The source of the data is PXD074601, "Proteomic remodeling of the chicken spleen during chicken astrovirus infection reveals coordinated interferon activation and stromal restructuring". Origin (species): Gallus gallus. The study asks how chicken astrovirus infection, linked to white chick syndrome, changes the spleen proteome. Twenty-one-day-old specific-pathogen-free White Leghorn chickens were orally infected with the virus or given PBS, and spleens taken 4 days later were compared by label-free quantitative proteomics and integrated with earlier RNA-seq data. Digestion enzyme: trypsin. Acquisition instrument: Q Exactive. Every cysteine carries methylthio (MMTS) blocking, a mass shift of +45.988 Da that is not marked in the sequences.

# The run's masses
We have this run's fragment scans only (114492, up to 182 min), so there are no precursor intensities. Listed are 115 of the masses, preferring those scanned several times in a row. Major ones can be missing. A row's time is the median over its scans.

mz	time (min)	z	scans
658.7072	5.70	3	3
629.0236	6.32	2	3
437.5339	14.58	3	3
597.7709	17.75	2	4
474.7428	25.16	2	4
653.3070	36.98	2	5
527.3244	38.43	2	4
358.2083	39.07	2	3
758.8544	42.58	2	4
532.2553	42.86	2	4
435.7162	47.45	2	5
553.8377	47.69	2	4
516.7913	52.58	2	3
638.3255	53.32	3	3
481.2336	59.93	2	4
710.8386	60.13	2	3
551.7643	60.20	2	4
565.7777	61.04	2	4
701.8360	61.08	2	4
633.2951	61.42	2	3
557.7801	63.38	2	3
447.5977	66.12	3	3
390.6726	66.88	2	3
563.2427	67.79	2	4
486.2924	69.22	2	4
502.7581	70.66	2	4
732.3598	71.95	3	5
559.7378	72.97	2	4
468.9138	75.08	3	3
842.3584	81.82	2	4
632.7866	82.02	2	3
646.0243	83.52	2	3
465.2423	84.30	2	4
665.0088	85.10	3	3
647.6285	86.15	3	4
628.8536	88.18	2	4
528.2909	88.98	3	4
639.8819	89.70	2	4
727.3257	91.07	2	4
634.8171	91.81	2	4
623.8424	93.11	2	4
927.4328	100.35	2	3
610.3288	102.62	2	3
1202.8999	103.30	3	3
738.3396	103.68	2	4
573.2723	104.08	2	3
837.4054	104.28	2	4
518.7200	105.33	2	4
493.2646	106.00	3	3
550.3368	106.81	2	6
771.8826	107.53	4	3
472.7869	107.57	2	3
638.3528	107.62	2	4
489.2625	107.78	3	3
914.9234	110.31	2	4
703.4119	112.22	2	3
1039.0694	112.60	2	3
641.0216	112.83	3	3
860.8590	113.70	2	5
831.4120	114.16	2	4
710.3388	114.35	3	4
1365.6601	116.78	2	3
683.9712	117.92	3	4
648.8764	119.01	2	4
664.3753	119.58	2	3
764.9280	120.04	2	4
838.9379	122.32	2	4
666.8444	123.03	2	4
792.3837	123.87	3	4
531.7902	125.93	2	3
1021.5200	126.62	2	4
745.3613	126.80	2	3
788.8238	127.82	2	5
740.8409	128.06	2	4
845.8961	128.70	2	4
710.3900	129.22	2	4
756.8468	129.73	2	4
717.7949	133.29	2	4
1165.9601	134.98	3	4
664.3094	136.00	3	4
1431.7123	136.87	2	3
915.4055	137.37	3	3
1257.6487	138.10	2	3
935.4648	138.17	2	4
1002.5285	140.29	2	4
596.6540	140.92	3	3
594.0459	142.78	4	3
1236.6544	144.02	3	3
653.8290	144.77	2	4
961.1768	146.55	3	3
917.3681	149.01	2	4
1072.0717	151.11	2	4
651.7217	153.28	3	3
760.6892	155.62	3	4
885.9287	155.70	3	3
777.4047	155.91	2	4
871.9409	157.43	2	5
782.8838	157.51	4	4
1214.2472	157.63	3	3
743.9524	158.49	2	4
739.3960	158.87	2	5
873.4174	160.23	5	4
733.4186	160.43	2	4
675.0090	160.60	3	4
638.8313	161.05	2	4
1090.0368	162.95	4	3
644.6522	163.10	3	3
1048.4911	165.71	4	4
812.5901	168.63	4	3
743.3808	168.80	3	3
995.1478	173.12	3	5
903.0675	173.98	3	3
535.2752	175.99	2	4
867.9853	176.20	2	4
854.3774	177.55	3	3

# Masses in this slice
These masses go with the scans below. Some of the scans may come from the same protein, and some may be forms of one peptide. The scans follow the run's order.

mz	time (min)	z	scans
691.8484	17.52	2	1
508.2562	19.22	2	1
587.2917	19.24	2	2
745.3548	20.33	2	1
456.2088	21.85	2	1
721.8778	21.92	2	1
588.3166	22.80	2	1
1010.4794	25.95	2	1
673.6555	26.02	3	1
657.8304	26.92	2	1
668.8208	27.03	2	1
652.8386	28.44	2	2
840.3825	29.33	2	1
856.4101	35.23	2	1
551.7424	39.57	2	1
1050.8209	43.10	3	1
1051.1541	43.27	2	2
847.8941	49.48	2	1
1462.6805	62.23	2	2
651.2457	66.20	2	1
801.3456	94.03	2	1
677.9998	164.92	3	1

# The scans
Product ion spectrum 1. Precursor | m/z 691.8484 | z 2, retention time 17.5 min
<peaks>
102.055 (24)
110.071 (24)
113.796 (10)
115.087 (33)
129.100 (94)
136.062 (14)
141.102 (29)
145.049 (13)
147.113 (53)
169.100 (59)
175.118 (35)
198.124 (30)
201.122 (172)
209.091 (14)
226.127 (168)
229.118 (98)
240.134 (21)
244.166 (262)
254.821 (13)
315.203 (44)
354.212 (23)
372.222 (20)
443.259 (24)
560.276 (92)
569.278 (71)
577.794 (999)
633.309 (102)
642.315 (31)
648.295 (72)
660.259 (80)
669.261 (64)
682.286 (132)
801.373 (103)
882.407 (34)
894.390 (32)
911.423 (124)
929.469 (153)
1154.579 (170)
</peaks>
ID: VEPQKN[Deamidated]NEQAPK
Estimated probability: 0.50
Not ruled out: VEPQKNN[Deamidated]EQAPK 0.45
The fragments leave the site open.
Identified fragments for the leading candidate: 147.113 [y1]; 244.166 [y2]; 315.203 [y3]; 443.259 [y4]; 801.373 [y7]; 929.469 [y8]; 1154.579 [y10]; 577.794 [y10²⁺]; 642.315 [y11²⁺]; 229.118 [b2]; 569.278 [y10-NH3²⁺]; 633.309 [y11-H2O²⁺]; 201.122 [a2]; 354.212 [internal PQK]; 102.055 [imm. E]

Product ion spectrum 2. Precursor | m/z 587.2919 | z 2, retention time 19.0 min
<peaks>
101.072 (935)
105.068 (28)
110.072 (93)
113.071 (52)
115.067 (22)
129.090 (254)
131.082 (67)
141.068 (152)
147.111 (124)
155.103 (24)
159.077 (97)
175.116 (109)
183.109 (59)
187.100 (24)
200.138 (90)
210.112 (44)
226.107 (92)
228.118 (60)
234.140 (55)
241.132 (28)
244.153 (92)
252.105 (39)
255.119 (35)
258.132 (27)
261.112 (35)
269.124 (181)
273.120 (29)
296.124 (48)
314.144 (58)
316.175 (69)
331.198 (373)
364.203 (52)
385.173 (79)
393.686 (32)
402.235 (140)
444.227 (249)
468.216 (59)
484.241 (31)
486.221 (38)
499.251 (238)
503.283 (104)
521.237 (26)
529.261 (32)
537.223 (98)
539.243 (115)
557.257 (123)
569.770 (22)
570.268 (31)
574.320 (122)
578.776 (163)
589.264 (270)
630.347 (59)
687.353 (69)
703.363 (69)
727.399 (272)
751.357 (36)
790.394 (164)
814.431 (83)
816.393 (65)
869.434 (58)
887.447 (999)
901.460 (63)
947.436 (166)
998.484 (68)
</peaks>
ID: ASQPSEATAPSK
Estimated probability: 0.99
Identified fragments: 147.111 [y1]; 331.198 [y3]; 402.235 [y4]; 503.283 [y5]; 574.320 [y6]; 703.363 [y7]; 790.394 [y8]; 887.447 [y9]; 444.227 [y9²⁺]; 159.077 [b2]; 869.434 [y9-H2O]; 998.484 [y10-NH3]; 499.251 [y10-H2O²⁺]; 141.068 [b2-H2O]; 269.124 [b3-H2O]; 131.082 [a2]; 578.776 [prec-NH3²⁺]; 385.173 [internal PSEA]; 486.221 [internal PSEAT]; 557.257 [internal PSEATA]; 101.072 [imm. Q]

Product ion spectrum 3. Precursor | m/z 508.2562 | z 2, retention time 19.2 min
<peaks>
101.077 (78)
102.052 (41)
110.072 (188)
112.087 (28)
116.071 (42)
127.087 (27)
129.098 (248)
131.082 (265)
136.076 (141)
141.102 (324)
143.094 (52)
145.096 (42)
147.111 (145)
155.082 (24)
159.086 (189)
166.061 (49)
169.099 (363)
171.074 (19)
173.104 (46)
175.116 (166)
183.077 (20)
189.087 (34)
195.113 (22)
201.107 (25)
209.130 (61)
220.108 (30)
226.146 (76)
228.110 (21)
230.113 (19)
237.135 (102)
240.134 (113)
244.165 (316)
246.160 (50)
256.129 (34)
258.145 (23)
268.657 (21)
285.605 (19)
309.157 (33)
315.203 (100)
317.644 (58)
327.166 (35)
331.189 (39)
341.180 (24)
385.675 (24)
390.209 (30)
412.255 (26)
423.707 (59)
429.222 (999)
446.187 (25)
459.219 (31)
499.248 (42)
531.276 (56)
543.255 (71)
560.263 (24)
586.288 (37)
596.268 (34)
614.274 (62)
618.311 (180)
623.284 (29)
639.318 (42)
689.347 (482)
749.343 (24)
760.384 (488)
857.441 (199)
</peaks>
ID: SAPAASSEAPK
Estimated probability: 0.99
Identified fragments: 147.111 [y1]; 244.165 [y2]; 315.203 [y3]; 531.276 [y5]; 618.311 [y6]; 689.347 [y7]; 760.384 [y8]; 857.441 [y9]; 429.222 [y9²⁺]; 256.129 [b3]; 327.166 [b4]; 309.157 [b4-H2O]; 131.082 [a2]; 499.248 [prec-H2O²⁺]; 141.102 [internal AP-CO]; 169.099 [internal AP]; 230.113 [internal AAS]; 240.134 [internal APA]

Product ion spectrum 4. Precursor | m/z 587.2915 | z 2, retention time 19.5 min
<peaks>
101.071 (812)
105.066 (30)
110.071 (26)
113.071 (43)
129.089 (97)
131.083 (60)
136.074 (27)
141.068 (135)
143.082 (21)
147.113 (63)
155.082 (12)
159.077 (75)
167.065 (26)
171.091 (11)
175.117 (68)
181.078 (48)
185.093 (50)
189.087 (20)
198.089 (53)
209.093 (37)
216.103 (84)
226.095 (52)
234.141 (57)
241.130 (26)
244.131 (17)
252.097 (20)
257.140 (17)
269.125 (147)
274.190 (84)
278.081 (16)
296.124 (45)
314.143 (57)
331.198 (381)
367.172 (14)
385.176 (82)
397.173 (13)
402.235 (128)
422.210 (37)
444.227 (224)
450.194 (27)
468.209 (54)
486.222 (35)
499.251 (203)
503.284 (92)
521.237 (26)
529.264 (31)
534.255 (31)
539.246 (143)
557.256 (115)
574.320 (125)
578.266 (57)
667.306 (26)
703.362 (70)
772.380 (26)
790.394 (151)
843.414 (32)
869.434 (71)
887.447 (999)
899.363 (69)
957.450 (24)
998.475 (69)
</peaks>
The same precursor as scan 2. Recurring here: scan 2's y3, y4, y5, y6, y7, y8, y9 and y9²⁺.
ID: ASQPSEATAPSK
Estimated probability: 0.99
Identified fragments: 147.113 [y1]; 331.198 [y3]; 402.235 [y4]; 503.284 [y5]; 574.320 [y6]; 703.362 [y7]; 790.394 [y8]; 887.447 [y9]; 444.227 [y9²⁺]; 159.077 [b2]; 772.380 [y8-H2O]; 869.434 [y9-H2O]; 998.475 [y10-NH3]; 499.251 [y10-H2O²⁺]; 141.068 [b2-H2O]; 269.125 [b3-H2O]; 131.083 [a2]; 185.093 [internal PS]; 244.131 [internal ATA]; 486.222 [internal PSEAT]; 557.256 [internal PSEATA]; 101.071 [imm. Q]

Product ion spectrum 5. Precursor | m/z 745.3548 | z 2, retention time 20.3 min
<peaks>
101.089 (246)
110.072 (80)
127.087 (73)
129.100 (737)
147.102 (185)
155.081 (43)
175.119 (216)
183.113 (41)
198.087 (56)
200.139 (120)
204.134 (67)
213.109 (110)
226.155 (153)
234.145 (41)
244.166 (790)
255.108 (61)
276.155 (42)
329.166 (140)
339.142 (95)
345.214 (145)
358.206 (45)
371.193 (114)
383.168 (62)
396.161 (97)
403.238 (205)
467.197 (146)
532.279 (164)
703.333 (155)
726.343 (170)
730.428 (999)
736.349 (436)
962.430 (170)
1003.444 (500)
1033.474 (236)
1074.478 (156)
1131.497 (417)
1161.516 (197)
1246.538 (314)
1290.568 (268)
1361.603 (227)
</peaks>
ID: KAEGAATEEEETPK
Estimated probability: 0.99
Identified fragments: 244.166 [y2]; 345.214 [y3]; 962.430 [y8]; 1033.474 [y9]; 1161.516 [y11]; 1290.568 [y12]; 1361.603 [y13]; 200.139 [b2]; 1246.538 [b12]; 129.100 [y1-H2O]; 226.155 [y2-H2O]; 183.113 [b2-NH3]; 736.349 [prec-H2O²⁺]
Further peaks fit a co-eluting peptide: GGGGGAGAGGGEGEAAAER, charge 2, m/z 744.32; its peaks: 175.119 [y1]; 703.333 [y7]; 1003.444 [y11]; 1074.478 [y12]; 1131.497 [y13]

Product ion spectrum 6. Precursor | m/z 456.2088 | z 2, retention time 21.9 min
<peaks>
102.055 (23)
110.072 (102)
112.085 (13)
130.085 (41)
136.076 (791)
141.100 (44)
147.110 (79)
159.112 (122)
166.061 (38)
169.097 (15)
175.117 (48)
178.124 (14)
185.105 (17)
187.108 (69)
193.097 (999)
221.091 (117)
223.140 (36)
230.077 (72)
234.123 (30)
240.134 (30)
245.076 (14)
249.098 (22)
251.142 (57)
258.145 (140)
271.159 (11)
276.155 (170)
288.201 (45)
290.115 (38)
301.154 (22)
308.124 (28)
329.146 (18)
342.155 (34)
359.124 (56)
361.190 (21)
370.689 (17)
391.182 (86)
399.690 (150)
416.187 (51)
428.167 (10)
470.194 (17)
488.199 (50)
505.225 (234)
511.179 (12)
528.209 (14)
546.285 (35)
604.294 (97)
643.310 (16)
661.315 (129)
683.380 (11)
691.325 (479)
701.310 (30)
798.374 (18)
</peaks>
ID: GYSVNDEK
Estimated probability: 0.99
Identified fragments: 147.110 [y1]; 276.155 [y2]; 391.182 [y3]; 505.225 [y4]; 604.294 [y5]; 691.325 [y6]; 221.091 [b2]; 308.124 [b3]; 130.085 [y1-NH3]; 258.145 [y2-H2O]; 488.199 [y4-NH3]; 290.115 [b3-H2O]; 193.097 [a2]; 159.112 [internal SV-CO]; 169.097 [internal SV-H2O]; 187.108 [internal SV]; 230.077 [internal ND]; 245.076 [internal DE]; 329.146 [internal VND]; 102.055 [imm. E]; 136.076 [imm. Y]

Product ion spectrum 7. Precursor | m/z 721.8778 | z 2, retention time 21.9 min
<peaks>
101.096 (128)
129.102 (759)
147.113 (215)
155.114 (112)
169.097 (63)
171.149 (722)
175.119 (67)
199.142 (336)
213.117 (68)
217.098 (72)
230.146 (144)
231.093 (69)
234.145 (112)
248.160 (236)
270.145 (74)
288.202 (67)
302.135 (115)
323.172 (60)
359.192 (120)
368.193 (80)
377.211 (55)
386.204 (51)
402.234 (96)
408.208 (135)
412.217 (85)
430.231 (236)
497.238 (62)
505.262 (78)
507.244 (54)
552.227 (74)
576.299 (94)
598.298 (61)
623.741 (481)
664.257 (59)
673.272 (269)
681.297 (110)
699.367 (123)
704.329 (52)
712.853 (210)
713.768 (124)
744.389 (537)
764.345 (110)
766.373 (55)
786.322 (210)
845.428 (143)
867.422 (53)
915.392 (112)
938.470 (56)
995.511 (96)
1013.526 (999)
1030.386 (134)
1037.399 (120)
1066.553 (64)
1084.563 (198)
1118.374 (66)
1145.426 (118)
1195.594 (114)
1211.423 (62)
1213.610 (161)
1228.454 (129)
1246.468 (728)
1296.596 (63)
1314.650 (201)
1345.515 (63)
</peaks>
ID: KTEAPATPAAQETK
Estimated probability: 0.99
Identified fragments: 147.113 [y1]; 248.160 [y2]; 505.262 [y4]; 576.299 [y5]; 744.389 [y7]; 1013.526 [y10]; 1084.563 [y11]; 1213.610 [y12]; 1314.650 [y13]; 359.192 [b3]; 430.231 [b4]; 699.367 [b7]; 1066.553 [b11]; 1195.594 [b12]; 598.298 [b12²⁺]; 129.102 [y1-H2O]; 995.511 [y10-H2O]; 412.217 [b4-H2O]; 402.234 [a4]; 270.145 [internal PAT]; 302.135 [internal TEA]; 368.193 [internal PAAQ]; 497.238 [internal PAAQE]

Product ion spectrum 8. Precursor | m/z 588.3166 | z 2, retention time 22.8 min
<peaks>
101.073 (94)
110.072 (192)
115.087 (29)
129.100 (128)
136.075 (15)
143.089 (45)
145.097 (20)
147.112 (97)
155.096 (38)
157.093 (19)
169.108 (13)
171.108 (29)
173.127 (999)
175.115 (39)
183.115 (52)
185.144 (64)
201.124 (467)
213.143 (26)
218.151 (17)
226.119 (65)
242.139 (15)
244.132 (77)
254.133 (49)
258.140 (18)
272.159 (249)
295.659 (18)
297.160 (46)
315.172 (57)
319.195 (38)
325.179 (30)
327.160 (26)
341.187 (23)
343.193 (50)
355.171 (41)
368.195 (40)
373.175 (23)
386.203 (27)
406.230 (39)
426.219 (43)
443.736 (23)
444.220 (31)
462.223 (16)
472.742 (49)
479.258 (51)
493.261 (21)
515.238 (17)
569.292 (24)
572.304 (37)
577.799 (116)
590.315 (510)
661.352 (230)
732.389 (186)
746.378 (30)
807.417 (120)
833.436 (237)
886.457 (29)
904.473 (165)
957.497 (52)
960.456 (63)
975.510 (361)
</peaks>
ID: TVAATAAPSSTAK
Estimated probability: 0.99
Identified fragments: 147.112 [y1]; 218.151 [y2]; 319.195 [y3]; 406.230 [y4]; 493.261 [y5]; 590.315 [y6]; 295.659 [y6²⁺]; 661.352 [y7]; 732.389 [y8]; 833.436 [y9]; 904.473 [y10]; 975.510 [y11]; 201.124 [b2]; 272.159 [b3]; 343.193 [b4]; 572.304 [y6-H2O]; 886.457 [y10-H2O]; 443.736 [y10-H2O²⁺]; 957.497 [y11-H2O]; 479.258 [y11-H2O²⁺]; 183.115 [b2-H2O]; 173.127 [a2]

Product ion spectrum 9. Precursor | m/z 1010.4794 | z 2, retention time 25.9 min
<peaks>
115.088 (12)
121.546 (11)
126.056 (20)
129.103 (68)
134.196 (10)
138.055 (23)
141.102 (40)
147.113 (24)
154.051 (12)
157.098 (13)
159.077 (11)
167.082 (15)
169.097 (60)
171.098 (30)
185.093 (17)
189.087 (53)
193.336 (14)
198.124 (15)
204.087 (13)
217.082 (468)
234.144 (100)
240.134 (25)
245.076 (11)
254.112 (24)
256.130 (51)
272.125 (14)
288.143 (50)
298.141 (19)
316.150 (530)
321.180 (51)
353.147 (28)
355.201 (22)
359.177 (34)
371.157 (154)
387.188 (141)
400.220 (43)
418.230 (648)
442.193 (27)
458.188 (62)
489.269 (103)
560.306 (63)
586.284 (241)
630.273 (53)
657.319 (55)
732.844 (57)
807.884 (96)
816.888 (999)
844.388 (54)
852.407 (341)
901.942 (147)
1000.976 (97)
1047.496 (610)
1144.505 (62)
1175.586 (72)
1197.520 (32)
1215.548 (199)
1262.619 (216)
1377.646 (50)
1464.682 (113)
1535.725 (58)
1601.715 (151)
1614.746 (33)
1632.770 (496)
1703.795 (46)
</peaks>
ID: SEVAPASDSKPSSSEAAPSSK picked at isotope +1
Estimated probability: 0.99
Identified fragments: 147.113 [y1]; 234.144 [y2]; 321.180 [y3]; 418.230 [y4]; 489.269 [y5]; 560.306 [y6]; 1047.496 [y11]; 1175.586 [y12]; 1262.619 [y13]; 1377.646 [y14]; 1464.682 [y15]; 732.844 [y15²⁺]; 1535.725 [y16]; 1632.770 [y17]; 816.888 [y17²⁺]; 1703.795 [y18]; 852.407 [y18²⁺]; 901.942 [y19²⁺]; 217.082 [b2]; 316.150 [b3]; 387.188 [b4]; 1601.715 [b17]; 129.103 [y1-H2O]; 400.220 [y4-H2O]; 1614.746 [y17-H2O]; 807.884 [y17-H2O²⁺]; 298.141 [b3-H2O]; 189.087 [a2]; 1000.976 [prec-H2O²⁺]; 141.102 [internal AP-CO]; 157.098 [internal PS-CO]; 159.077 [internal AS]; 167.082 [internal PS-H2O]; 169.097 [internal AP]; 185.093 [internal PS]; 240.134 [internal APA]; 254.112 [internal PSS-H2O]; 256.130 [internal PAS]; 272.125 [internal PSS]; 371.157 [internal PASD]; 458.188 [internal PASDS]; 586.284 [internal PASDSK]

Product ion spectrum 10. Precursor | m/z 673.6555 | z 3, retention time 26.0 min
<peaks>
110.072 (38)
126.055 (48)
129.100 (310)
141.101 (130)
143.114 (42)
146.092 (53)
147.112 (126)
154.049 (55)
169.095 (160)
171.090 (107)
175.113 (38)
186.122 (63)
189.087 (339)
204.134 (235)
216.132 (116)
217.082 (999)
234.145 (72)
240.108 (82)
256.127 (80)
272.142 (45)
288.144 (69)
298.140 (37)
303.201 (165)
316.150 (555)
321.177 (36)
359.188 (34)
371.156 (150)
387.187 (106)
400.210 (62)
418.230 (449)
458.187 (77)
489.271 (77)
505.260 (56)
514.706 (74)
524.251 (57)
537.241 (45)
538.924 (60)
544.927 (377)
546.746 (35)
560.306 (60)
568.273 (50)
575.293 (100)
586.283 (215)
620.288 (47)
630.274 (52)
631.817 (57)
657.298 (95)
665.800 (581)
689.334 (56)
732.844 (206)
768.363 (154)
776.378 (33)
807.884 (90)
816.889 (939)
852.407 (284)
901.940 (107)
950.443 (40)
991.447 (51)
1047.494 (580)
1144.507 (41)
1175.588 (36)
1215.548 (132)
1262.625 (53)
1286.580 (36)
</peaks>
ID: SEVAPASDSKPSSSEAAPSSK
Estimated probability: 0.99
Identified fragments: 147.112 [y1]; 234.145 [y2]; 321.177 [y3]; 418.230 [y4]; 489.271 [y5]; 560.306 [y6]; 776.378 [y8]; 950.443 [y10]; 1047.494 [y11]; 524.251 [y11²⁺]; 1175.588 [y12]; 1262.625 [y13]; 631.817 [y13²⁺]; 732.844 [y15²⁺]; 768.363 [y16²⁺]; 816.889 [y17²⁺]; 852.407 [y18²⁺]; 901.940 [y19²⁺]; 217.082 [b2]; 316.150 [b3]; 387.187 [b4]; 216.132 [y2-H2O]; 272.142 [y6-NH3²⁺]; 807.884 [y17-H2O²⁺]; 298.140 [b3-H2O]; 657.298 [b14-NH3²⁺]; 189.087 [a2]; 141.101 [internal AP-CO]; 169.095 [internal AP]; 256.127 [internal PAS]; 371.156 [internal PASD]; 458.187 [internal PASDS]; 586.283 [internal PASDSK]

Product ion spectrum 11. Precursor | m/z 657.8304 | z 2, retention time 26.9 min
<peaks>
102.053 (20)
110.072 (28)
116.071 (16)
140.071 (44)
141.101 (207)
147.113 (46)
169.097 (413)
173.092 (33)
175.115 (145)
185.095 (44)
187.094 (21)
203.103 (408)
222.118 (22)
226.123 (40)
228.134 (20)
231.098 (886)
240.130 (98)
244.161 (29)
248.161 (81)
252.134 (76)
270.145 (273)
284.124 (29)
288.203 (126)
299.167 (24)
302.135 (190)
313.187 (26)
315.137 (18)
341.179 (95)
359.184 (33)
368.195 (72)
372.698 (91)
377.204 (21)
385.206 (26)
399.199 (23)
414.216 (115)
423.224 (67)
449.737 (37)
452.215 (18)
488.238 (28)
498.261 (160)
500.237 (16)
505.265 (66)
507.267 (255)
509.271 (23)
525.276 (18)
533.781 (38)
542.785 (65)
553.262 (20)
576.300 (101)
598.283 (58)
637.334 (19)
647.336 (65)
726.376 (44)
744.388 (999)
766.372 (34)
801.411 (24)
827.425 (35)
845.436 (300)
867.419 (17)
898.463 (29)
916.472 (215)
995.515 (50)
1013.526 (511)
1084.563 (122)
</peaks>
Relative to scan 7, the neutral mass is about 128.09 Da lighter. The peaks in common include that scan's y1, y2, y4, y5, y7, y10 and y11. Shifted by that mass: scan 7's b3 to 231.098 (b2 here), b4 to 302.135 (b3 here).
ID: TEAPATPAAQETK
Estimated probability: 0.99
Identified fragments: 147.113 [y1]; 248.161 [y2]; 377.204 [y3]; 505.265 [y4]; 576.300 [y5]; 647.336 [y6]; 744.388 [y7]; 372.698 [y7²⁺]; 845.436 [y8]; 423.224 [y8²⁺]; 916.472 [y9]; 1013.526 [y10]; 507.267 [y10²⁺]; 1084.563 [y11]; 542.785 [y11²⁺]; 231.098 [b2]; 302.135 [b3]; 488.238 [y4-NH3]; 726.376 [y7-H2O]; 827.425 [y8-H2O]; 414.216 [y8-H2O²⁺]; 898.463 [y9-H2O]; 449.737 [y9-H2O²⁺]; 995.515 [y10-H2O]; 498.261 [y10-H2O²⁺]; 533.781 [y11-H2O²⁺]; 284.124 [b3-H2O]; 452.215 [b5-H2O]; 553.262 [b6-H2O]; 203.103 [a2]; 141.101 [internal AP-CO]; 169.097 [internal AP]; 173.092 [internal AT]; 252.134 [internal PAT-H2O]; 270.145 [internal PAT]; 341.179 [internal APAT]; 368.195 [internal PAAQ]; 509.271 [internal PATPAA]; 598.283 [internal PAAQET]

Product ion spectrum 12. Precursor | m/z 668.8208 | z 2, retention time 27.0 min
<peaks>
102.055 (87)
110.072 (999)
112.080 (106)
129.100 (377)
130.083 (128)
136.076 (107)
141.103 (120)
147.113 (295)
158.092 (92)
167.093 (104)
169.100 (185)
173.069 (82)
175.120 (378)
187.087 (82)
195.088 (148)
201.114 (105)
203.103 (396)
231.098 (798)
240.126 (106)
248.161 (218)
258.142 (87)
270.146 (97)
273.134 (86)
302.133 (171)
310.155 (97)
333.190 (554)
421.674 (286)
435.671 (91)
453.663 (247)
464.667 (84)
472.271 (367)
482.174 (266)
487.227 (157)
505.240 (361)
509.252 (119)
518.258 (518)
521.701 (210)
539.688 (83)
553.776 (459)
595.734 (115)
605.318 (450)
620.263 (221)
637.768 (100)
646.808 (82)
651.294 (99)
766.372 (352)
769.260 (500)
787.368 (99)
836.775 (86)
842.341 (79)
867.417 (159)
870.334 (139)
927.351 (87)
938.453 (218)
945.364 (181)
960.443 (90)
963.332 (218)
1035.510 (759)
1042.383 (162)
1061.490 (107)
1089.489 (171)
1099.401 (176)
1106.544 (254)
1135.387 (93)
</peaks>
Relative to scan 11, the neutral mass is about 21.98 Da heavier. The peaks in common include scan 11's b2, b3, y1 and y2. Moved by the same mass, divided by the ion's charge: that scan's y7 to 766.372, y8 to 867.417, y10 to 1035.510, y10²⁺ to 518.258, y11 to 1106.544.
ID: TEAPATPAAQETK plus a sodium ion in place of a proton (+21.982 Da), site not determined
Estimated probability: 0.90
Identified fragments: 147.113 [y1]; 248.161 [y2]; 766.372 [y7]; 867.417 [y8]; 1035.510 [y10]; 518.258 [y10²⁺]; 1106.544 [y11]; 553.776 [y11²⁺]; 231.098 [b2]; 302.133 [b3]; 938.453 [b10]; 1089.489 [b11]; 509.252 [y10-H2O²⁺]; 203.103 [a2]; 1061.490 [a11]; 270.146 [internal PAT]; 620.263 [internal PAAQE[Cation:Na]T]; 102.055 [imm. E]

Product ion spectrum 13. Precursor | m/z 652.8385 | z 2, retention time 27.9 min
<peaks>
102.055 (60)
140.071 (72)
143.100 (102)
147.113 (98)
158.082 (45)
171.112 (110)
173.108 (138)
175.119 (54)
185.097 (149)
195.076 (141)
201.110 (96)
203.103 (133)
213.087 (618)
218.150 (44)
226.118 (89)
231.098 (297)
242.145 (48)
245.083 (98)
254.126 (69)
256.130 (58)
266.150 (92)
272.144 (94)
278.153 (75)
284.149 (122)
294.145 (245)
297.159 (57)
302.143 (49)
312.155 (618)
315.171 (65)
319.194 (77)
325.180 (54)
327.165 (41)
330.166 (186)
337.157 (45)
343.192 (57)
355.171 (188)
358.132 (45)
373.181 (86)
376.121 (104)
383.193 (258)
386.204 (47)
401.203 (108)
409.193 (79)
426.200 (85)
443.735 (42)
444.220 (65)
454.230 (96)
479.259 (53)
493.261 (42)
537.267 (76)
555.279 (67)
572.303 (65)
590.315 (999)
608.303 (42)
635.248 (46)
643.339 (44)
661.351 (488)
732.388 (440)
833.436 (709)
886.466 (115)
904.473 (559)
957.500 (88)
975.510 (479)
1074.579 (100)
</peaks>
Against scan 8, the neutral mass is about 129.04 Da heavier. Shared peaks include scan 8's y3, y5, y6, y7, y8, y9, y10 and y11. Shifted by that mass: that scan's b2 to 330.166 (b3 here), b3 to 401.203 (b4 here).
ID: ETVAATAAPSSTAK
Estimated probability: 0.99
Identified fragments: 147.113 [y1]; 218.150 [y2]; 319.194 [y3]; 493.261 [y5]; 590.315 [y6]; 661.351 [y7]; 732.388 [y8]; 833.436 [y9]; 904.473 [y10]; 975.510 [y11]; 1074.579 [y12]; 231.098 [b2]; 330.166 [b3]; 401.203 [b4]; 572.303 [y6-H2O]; 643.339 [y7-H2O]; 886.466 [y10-H2O]; 443.735 [y10-H2O²⁺]; 957.500 [y11-H2O]; 213.087 [b2-H2O]; 312.155 [b3-H2O]; 383.193 [b4-H2O]; 454.230 [b5-H2O]; 555.279 [b6-H2O]; 102.055 [a1]; 203.103 [a2]; 171.112 [internal VA]; 256.130 [internal APS]; 327.165 [internal AAPS]

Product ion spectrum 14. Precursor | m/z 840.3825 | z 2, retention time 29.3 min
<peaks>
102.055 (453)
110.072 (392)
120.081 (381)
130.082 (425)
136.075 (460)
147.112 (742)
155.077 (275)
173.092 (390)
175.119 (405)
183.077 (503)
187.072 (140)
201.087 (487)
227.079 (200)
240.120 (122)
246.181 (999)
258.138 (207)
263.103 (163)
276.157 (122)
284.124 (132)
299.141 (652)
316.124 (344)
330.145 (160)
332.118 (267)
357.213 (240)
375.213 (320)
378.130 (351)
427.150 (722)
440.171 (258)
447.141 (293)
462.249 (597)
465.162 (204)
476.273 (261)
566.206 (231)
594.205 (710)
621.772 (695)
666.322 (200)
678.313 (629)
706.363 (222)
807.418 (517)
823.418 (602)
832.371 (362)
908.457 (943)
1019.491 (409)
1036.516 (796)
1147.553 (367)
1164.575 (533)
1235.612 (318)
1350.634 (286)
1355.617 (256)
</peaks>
ID: EAEDAQQTTETTEVK
Estimated probability: 0.99
Identified fragments: 147.112 [y1]; 246.181 [y2]; 476.273 [y4]; 706.363 [y6]; 908.457 [y8]; 1036.516 [y9]; 1164.575 [y10]; 1235.612 [y11]; 1350.634 [y12]; 201.087 [b2]; 357.213 [y3-H2O]; 1019.491 [y9-NH3]; 1147.553 [y10-NH3]; 183.077 [b2-H2O]; 427.150 [b4-H2O]; 102.055 [a1]; 173.092 [a2]; 187.072 [internal DA]

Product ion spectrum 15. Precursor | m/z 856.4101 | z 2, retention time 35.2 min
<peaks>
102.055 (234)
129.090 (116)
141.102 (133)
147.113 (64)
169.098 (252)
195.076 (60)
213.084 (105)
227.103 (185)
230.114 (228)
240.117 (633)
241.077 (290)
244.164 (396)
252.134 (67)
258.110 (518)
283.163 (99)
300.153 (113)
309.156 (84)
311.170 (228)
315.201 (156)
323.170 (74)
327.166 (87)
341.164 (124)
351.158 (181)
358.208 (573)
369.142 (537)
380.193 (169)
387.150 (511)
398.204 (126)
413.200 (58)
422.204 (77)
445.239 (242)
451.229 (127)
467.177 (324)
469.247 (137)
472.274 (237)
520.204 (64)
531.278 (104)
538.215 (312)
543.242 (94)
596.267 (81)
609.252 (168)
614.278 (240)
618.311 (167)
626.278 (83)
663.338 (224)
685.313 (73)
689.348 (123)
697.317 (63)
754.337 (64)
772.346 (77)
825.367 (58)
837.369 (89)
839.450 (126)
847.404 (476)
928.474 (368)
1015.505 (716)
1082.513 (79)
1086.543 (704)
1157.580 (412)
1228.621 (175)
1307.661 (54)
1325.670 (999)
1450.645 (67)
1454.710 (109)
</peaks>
Relative to scan 3, the neutral mass is about 696.31 Da heavier. The peaks in common include scan 3's y1, y2, y3, y5, y6 and y7.
ID: QEEPAAASAPAASSEAPK
Estimated probability: 0.99
Identified fragments: 147.113 [y1]; 244.164 [y2]; 315.201 [y3]; 531.278 [y5]; 618.311 [y6]; 689.348 [y7]; 928.474 [y10]; 1015.505 [y11]; 1086.543 [y12]; 1157.580 [y13]; 1228.621 [y14]; 1325.670 [y15]; 663.338 [y15²⁺]; 1454.710 [y16]; 258.110 [b2]; 387.150 [b3]; 626.278 [b6]; 697.317 [b7]; 1307.661 [y15-H2O]; 369.142 [b3-H2O]; 467.177 [b4-NH3]; 538.215 [b5-NH3]; 609.252 [b6-NH3]; 837.369 [b9-H2O]; 1450.645 [b16-H2O]; 230.114 [a2]; 847.404 [prec-H2O²⁺]; 141.102 [internal PA-CO]; 169.098 [internal PA]; 227.103 [internal EP]; 311.170 [internal PAAA]; 327.166 [internal ASAP]; 398.204 [internal PAAAS]; 543.242 [internal PAASSE]; 102.055 [imm. E]

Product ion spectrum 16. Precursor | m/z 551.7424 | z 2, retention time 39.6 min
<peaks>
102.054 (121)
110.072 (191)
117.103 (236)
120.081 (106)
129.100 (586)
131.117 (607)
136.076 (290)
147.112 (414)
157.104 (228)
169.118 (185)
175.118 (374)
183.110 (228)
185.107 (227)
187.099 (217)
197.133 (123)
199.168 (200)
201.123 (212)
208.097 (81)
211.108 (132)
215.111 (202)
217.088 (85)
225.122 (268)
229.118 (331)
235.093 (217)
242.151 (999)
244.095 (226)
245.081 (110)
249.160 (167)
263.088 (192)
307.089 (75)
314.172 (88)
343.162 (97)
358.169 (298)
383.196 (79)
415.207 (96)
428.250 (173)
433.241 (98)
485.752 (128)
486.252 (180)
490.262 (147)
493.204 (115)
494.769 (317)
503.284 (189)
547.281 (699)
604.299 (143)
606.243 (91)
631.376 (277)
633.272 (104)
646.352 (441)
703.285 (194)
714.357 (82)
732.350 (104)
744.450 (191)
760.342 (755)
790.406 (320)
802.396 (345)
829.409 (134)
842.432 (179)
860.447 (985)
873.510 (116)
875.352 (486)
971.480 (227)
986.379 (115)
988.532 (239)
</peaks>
ID: VQDGPGPCAGR
Estimated probability: 0.90
Identified fragments: 175.118 [y1]; 606.243 [y6]; 875.352 [y9]; 343.162 [b3]; 215.111 [y2-NH3]; 986.379 [y10-NH3]; 493.204 [y10-H2O²⁺]; 211.108 [b2-NH3]

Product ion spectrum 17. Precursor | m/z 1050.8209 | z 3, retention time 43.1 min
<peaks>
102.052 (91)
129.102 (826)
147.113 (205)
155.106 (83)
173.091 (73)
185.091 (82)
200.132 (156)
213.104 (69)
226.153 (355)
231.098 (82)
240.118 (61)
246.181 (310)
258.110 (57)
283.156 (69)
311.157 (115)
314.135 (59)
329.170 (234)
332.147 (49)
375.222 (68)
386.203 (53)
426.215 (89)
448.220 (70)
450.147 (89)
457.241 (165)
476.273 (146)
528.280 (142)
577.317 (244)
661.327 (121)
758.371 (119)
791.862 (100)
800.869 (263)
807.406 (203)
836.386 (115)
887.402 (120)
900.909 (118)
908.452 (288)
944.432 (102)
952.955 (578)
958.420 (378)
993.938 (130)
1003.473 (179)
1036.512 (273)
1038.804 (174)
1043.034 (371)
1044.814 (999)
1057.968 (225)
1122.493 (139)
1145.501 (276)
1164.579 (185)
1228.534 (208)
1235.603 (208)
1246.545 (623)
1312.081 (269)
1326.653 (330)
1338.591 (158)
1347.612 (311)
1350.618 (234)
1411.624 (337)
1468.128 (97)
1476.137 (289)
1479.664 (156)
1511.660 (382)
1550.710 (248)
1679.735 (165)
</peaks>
Relative to scan 14, this peptide measures about 1470.69 Da heavier. Recurring here: scan 14's y1, y2, y4, y8, y9, y10, y11 and y12.
ID: KAEGAATEEEETPKEAEDAQQTTETTEVK
Estimated probability: 0.99
Identified fragments: 147.113 [y1]; 246.181 [y2]; 375.222 [y3]; 476.273 [y4]; 577.317 [y5]; 807.406 [y7]; 908.452 [y8]; 1036.512 [y9]; 1164.579 [y10]; 1235.603 [y11]; 1350.618 [y12]; 1479.664 [y13]; 1550.710 [y14]; 1679.735 [y15]; 952.955 [y17²⁺]; 1003.473 [y18²⁺]; 1312.081 [y23²⁺]; 1347.612 [y24²⁺]; 1411.624 [y26²⁺]; 1476.137 [y27²⁺]; 1511.660 [y28²⁺]; 386.203 [b4]; 457.241 [b5]; 528.280 [b6]; 758.371 [b8]; 887.402 [b9]; 1145.501 [b11]; 1246.545 [b12]; 800.869 [b15²⁺]; 836.386 [b16²⁺]; 900.909 [b17²⁺]; 958.420 [b18²⁺]; 993.938 [b19²⁺]; 1057.968 [b20²⁺]; 129.102 [y1-H2O]; 944.432 [y17-NH3²⁺]; 1338.591 [y24-H2O²⁺]; 185.091 [b4-NH3²⁺]; 1228.534 [b12-H2O]; 791.862 [b15-H2O²⁺]; 1044.814 [prec-H2O³⁺]; 173.091 [internal AT]; 226.153 [internal PK]; 231.098 [internal TE]; 314.135 [internal TTE-H2O]; 332.147 [internal TTE]

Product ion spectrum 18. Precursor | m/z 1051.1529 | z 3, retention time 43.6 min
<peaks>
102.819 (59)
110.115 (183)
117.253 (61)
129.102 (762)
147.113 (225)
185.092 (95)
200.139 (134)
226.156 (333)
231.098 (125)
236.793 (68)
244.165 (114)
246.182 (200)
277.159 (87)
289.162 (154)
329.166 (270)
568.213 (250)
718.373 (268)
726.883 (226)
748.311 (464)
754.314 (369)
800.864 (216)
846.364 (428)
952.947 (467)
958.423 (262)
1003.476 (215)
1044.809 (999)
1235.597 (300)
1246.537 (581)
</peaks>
ID: KAEGAATEEEETPKEAEDAQQTTETTEVK picked at isotope +1
Estimated probability: 0.90
Identified fragments: 147.113 [y1]; 246.182 [y2]; 289.162 [y5²⁺]; 1235.597 [y11]; 952.947 [y17²⁺]; 1003.476 [y18²⁺]; 200.139 [b2]; 1246.537 [b12]; 800.864 [b15²⁺]; 958.423 [b18²⁺]; 129.102 [y1-H2O]; 185.092 [b4-NH3²⁺]; 1044.809 [prec-H2O³⁺]; 226.156 [internal PK]; 231.098 [internal TE]

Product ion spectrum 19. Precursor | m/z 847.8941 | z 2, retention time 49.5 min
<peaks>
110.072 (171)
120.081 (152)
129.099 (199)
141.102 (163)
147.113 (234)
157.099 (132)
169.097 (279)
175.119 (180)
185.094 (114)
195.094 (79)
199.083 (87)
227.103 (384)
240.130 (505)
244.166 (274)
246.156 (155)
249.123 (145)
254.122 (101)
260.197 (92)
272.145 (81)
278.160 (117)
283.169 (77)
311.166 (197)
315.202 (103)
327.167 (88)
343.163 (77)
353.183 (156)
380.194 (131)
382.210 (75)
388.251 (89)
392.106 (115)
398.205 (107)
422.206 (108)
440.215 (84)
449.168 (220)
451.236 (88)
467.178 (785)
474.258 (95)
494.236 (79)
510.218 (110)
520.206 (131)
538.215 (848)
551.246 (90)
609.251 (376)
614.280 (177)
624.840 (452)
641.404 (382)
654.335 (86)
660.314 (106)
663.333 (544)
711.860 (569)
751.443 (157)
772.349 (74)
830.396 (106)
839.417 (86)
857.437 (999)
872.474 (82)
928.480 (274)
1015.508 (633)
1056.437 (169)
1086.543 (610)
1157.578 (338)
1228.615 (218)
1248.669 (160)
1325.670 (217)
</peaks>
Compared with scan 15, this peptide measures about 17.03 Da lighter. Recurring here: that scan's y3, y10, y11, y12, y13, y14, y15 and y15²⁺. Moved by the same mass: scan 15's b6 to 609.251.
ID: [Gln->pyro-Glu]-QEEPAAASAPAASSEAPK
Estimated probability: 0.99
Identified fragments: 147.113 [y1]; 244.166 [y2]; 315.202 [y3]; 857.437 [y9]; 928.480 [y10]; 1015.508 [y11]; 1086.543 [y12]; 1157.578 [y13]; 1228.615 [y14]; 1325.670 [y15]; 663.333 [y15²⁺]; 467.178 [b4]; 538.215 [b5]; 609.251 [b6]; 654.335 [y15-H2O²⁺]; 449.168 [b4-H2O]; 520.206 [b5-H2O]; 510.218 [a5]; 141.102 [internal PA-CO]; 169.097 [internal PA]; 227.103 [internal EP]; 327.167 [internal ASAP]; 398.205 [internal PAAAS]

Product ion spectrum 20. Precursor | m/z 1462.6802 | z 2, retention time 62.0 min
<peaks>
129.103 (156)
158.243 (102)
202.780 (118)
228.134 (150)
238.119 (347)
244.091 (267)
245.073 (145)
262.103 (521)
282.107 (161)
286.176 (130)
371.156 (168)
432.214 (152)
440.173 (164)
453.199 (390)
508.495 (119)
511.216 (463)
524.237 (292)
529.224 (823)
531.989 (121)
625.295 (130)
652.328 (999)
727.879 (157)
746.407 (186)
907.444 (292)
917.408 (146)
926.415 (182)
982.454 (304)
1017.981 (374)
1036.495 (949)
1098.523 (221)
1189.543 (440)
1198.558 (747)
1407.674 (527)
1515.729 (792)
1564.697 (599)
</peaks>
ID: ASDPSAPPEEAKPSEAPATNSDQTIAVQD picked at isotope +1
Estimated probability: 0.70
Not ruled out: ASDPSAPPEEAKPSEAPATN[Deamidated]SDQTIAVQD 0.15; ASDPSAPPEEAKPSEAPATNSDQ[Deamidated]TIAVQD 0.05
The extra dalton could be deamidation or an isotope peak.
Identified fragments for the leading candidate: 262.103 [y2]; 432.214 [y4]; 1036.495 [y20²⁺]; 371.156 [b4]; 529.224 [b6]; 1564.697 [b16]; 1017.981 [b21²⁺]; 244.091 [y2-H2O]; 245.073 [y2-NH3]; 1189.543 [y23-NH3²⁺]; 440.173 [b5-H2O]; 511.216 [b6-H2O]; 228.134 [internal VQ]; 286.176 [internal TIA]; 453.199 [internal PPEE]; 524.237 [internal PPEEA]; 652.328 [internal PPEEAK]

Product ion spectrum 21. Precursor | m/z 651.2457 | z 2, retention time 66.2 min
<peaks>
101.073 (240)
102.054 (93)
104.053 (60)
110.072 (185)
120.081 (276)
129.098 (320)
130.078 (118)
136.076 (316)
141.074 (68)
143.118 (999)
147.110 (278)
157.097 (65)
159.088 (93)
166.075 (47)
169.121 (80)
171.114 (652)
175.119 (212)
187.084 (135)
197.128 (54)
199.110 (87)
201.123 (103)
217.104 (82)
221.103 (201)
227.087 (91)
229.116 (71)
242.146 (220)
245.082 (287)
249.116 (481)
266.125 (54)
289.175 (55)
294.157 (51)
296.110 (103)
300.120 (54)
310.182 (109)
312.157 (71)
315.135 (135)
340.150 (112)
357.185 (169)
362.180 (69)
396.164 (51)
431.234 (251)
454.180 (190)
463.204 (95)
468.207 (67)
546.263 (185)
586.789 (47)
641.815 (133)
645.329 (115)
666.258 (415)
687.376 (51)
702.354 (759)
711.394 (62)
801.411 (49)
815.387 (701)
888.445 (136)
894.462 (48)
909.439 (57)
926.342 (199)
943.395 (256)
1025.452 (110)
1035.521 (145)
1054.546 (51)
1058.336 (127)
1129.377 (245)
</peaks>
ID: AVADQCPDSACK picked at isotope +2
Estimated probability: 0.99
Identified fragments: 147.110 [y1]; 296.110 [y2]; 454.180 [y4]; 666.258 [y6]; 1058.336 [y9]; 1129.377 [y10]; 171.114 [b2]; 242.146 [b3]; 468.207 [b5-NH3]; 143.118 [a2]; 300.120 [internal PDS]

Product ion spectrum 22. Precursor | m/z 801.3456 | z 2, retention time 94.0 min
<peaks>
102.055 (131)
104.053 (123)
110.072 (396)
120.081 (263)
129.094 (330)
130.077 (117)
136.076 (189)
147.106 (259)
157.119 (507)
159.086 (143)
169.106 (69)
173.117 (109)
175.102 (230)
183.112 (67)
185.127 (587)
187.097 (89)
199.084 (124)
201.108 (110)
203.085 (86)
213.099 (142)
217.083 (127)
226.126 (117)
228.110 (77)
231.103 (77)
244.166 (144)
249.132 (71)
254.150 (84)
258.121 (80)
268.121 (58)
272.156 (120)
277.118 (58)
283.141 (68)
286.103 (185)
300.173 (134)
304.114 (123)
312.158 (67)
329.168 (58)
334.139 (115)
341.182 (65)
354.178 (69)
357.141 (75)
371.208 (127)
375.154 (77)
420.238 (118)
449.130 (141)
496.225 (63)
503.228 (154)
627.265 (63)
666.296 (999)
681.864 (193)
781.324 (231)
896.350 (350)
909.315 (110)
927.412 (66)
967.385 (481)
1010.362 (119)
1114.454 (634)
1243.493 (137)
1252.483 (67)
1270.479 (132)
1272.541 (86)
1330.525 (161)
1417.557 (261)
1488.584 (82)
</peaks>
ID: IASSEFADDPCSSVK
Estimated probability: 0.99
Identified fragments: 420.238 [y4]; 666.296 [y6]; 781.324 [y7]; 896.350 [y8]; 967.385 [y9]; 1114.454 [y10]; 1243.493 [y11]; 1330.525 [y12]; 1417.557 [y13]; 1488.584 [y14]; 185.127 [b2]; 272.156 [b3]; 254.150 [b3-H2O]; 341.182 [b4-H2O]; 244.166 [a3]; 217.083 [internal SE]; 277.118 [internal EF]; 286.103 [internal SSE-H2O]; 304.114 [internal SSE]; 334.139 [internal FAD]; 102.055 [imm. E]; 120.081 [imm. F]

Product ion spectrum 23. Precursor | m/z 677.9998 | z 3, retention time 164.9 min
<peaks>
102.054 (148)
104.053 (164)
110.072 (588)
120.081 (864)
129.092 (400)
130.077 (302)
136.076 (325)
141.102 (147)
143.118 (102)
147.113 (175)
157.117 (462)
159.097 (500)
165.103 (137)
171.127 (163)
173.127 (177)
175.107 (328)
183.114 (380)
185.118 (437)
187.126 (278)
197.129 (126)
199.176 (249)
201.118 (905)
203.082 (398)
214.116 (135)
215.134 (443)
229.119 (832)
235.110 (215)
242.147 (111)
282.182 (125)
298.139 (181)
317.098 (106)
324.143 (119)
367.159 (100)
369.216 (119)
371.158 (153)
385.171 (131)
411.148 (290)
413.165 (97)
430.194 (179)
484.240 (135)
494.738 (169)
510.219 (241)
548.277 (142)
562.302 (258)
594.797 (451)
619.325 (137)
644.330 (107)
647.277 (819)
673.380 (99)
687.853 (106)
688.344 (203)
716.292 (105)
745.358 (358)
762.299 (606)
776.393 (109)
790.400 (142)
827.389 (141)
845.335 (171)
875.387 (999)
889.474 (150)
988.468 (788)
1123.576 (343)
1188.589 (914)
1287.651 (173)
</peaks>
ID: LDSNLDSVSLLIDHVCSR
Estimated probability: 0.99
Identified fragments: 411.148 [y3]; 510.219 [y4]; 647.277 [y5]; 324.143 [y5²⁺]; 762.299 [y6]; 875.387 [y7]; 988.468 [y8]; 494.738 [y8²⁺]; 1188.589 [y10]; 594.797 [y10²⁺]; 1287.651 [y11]; 644.330 [y11²⁺]; 687.853 [y12²⁺]; 745.358 [y13²⁺]; 229.119 [b2]; 430.194 [b4]; 298.139 [b3-H2O]; 413.165 [b4-NH3]; 827.389 [b8-NH3]; 110.072 [imm. H]

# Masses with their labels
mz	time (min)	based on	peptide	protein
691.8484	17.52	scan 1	VEPQKN[Deamidated]NEQAPK (site uncertain)	BASP1
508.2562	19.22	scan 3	SAPAASSEAPK	BASP1
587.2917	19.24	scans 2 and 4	ASQPSEATAPSK	BASP1
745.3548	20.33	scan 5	KAEGAATEEEETPK	BASP1
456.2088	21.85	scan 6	GYSVNDEK	BASP1
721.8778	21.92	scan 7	KTEAPATPAAQETK	BASP1
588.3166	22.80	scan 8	TVAATAAPSSTAK	BASP1
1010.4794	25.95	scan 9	SEVAPASDSKPSSSEAAPSSK picked at isotope +1	BASP1
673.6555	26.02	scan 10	SEVAPASDSKPSSSEAAPSSK	BASP1
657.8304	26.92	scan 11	TEAPATPAAQETK	BASP1
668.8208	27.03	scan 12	TEAPATPAAQETK and a sodium ion in place of a proton (+21.982 Da), position not fixed by the fragments	BASP1
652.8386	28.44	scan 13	ETVAATAAPSSTAK	BASP1
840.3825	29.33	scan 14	EAEDAQQTTETTEVK	BASP1
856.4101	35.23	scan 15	QEEPAAASAPAASSEAPK	BASP1
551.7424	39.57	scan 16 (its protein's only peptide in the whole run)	VQDGPGPCAGR	DMBT1 (rests on one peptide)
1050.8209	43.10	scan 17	KAEGAATEEEETPKEAEDAQQTTETTEVK	BASP1
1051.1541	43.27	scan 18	KAEGAATEEEETPKEAEDAQQTTETTEVK picked at isotope +1	BASP1
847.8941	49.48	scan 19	[Gln->pyro-Glu]-QEEPAAASAPAASSEAPK	BASP1
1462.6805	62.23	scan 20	ASDPSAPPEEAKPSEAPATNSDQTIAVQD picked at isotope +1 (uncertain)	BASP1
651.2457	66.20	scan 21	AVADQCPDSACK picked at isotope +2	CTNNA2
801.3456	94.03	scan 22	IASSEFADDPCSSVK	CTNNA2
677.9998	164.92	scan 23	LDSNLDSVSLLIDHVCSR	WDR26

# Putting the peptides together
- Scans 1, 2, 3, 4, 5, 6, 7, 8, 9, 10, 11, 12, 13, 14, 15, 17, 18, 19 and 20: 14 peptides of Brain acid soluble protein 1 homolog (BASP1, P23614). These scans cover residues 11-18, 25-53, 104-133, 143-154 and 167-244 of its 244 residues.
- Scans 21 and 22: 2 peptides of Catenin alpha-2 (CTNNA2, P30997). These scans cover residues 105-119 and 762-773 of its 906 residues.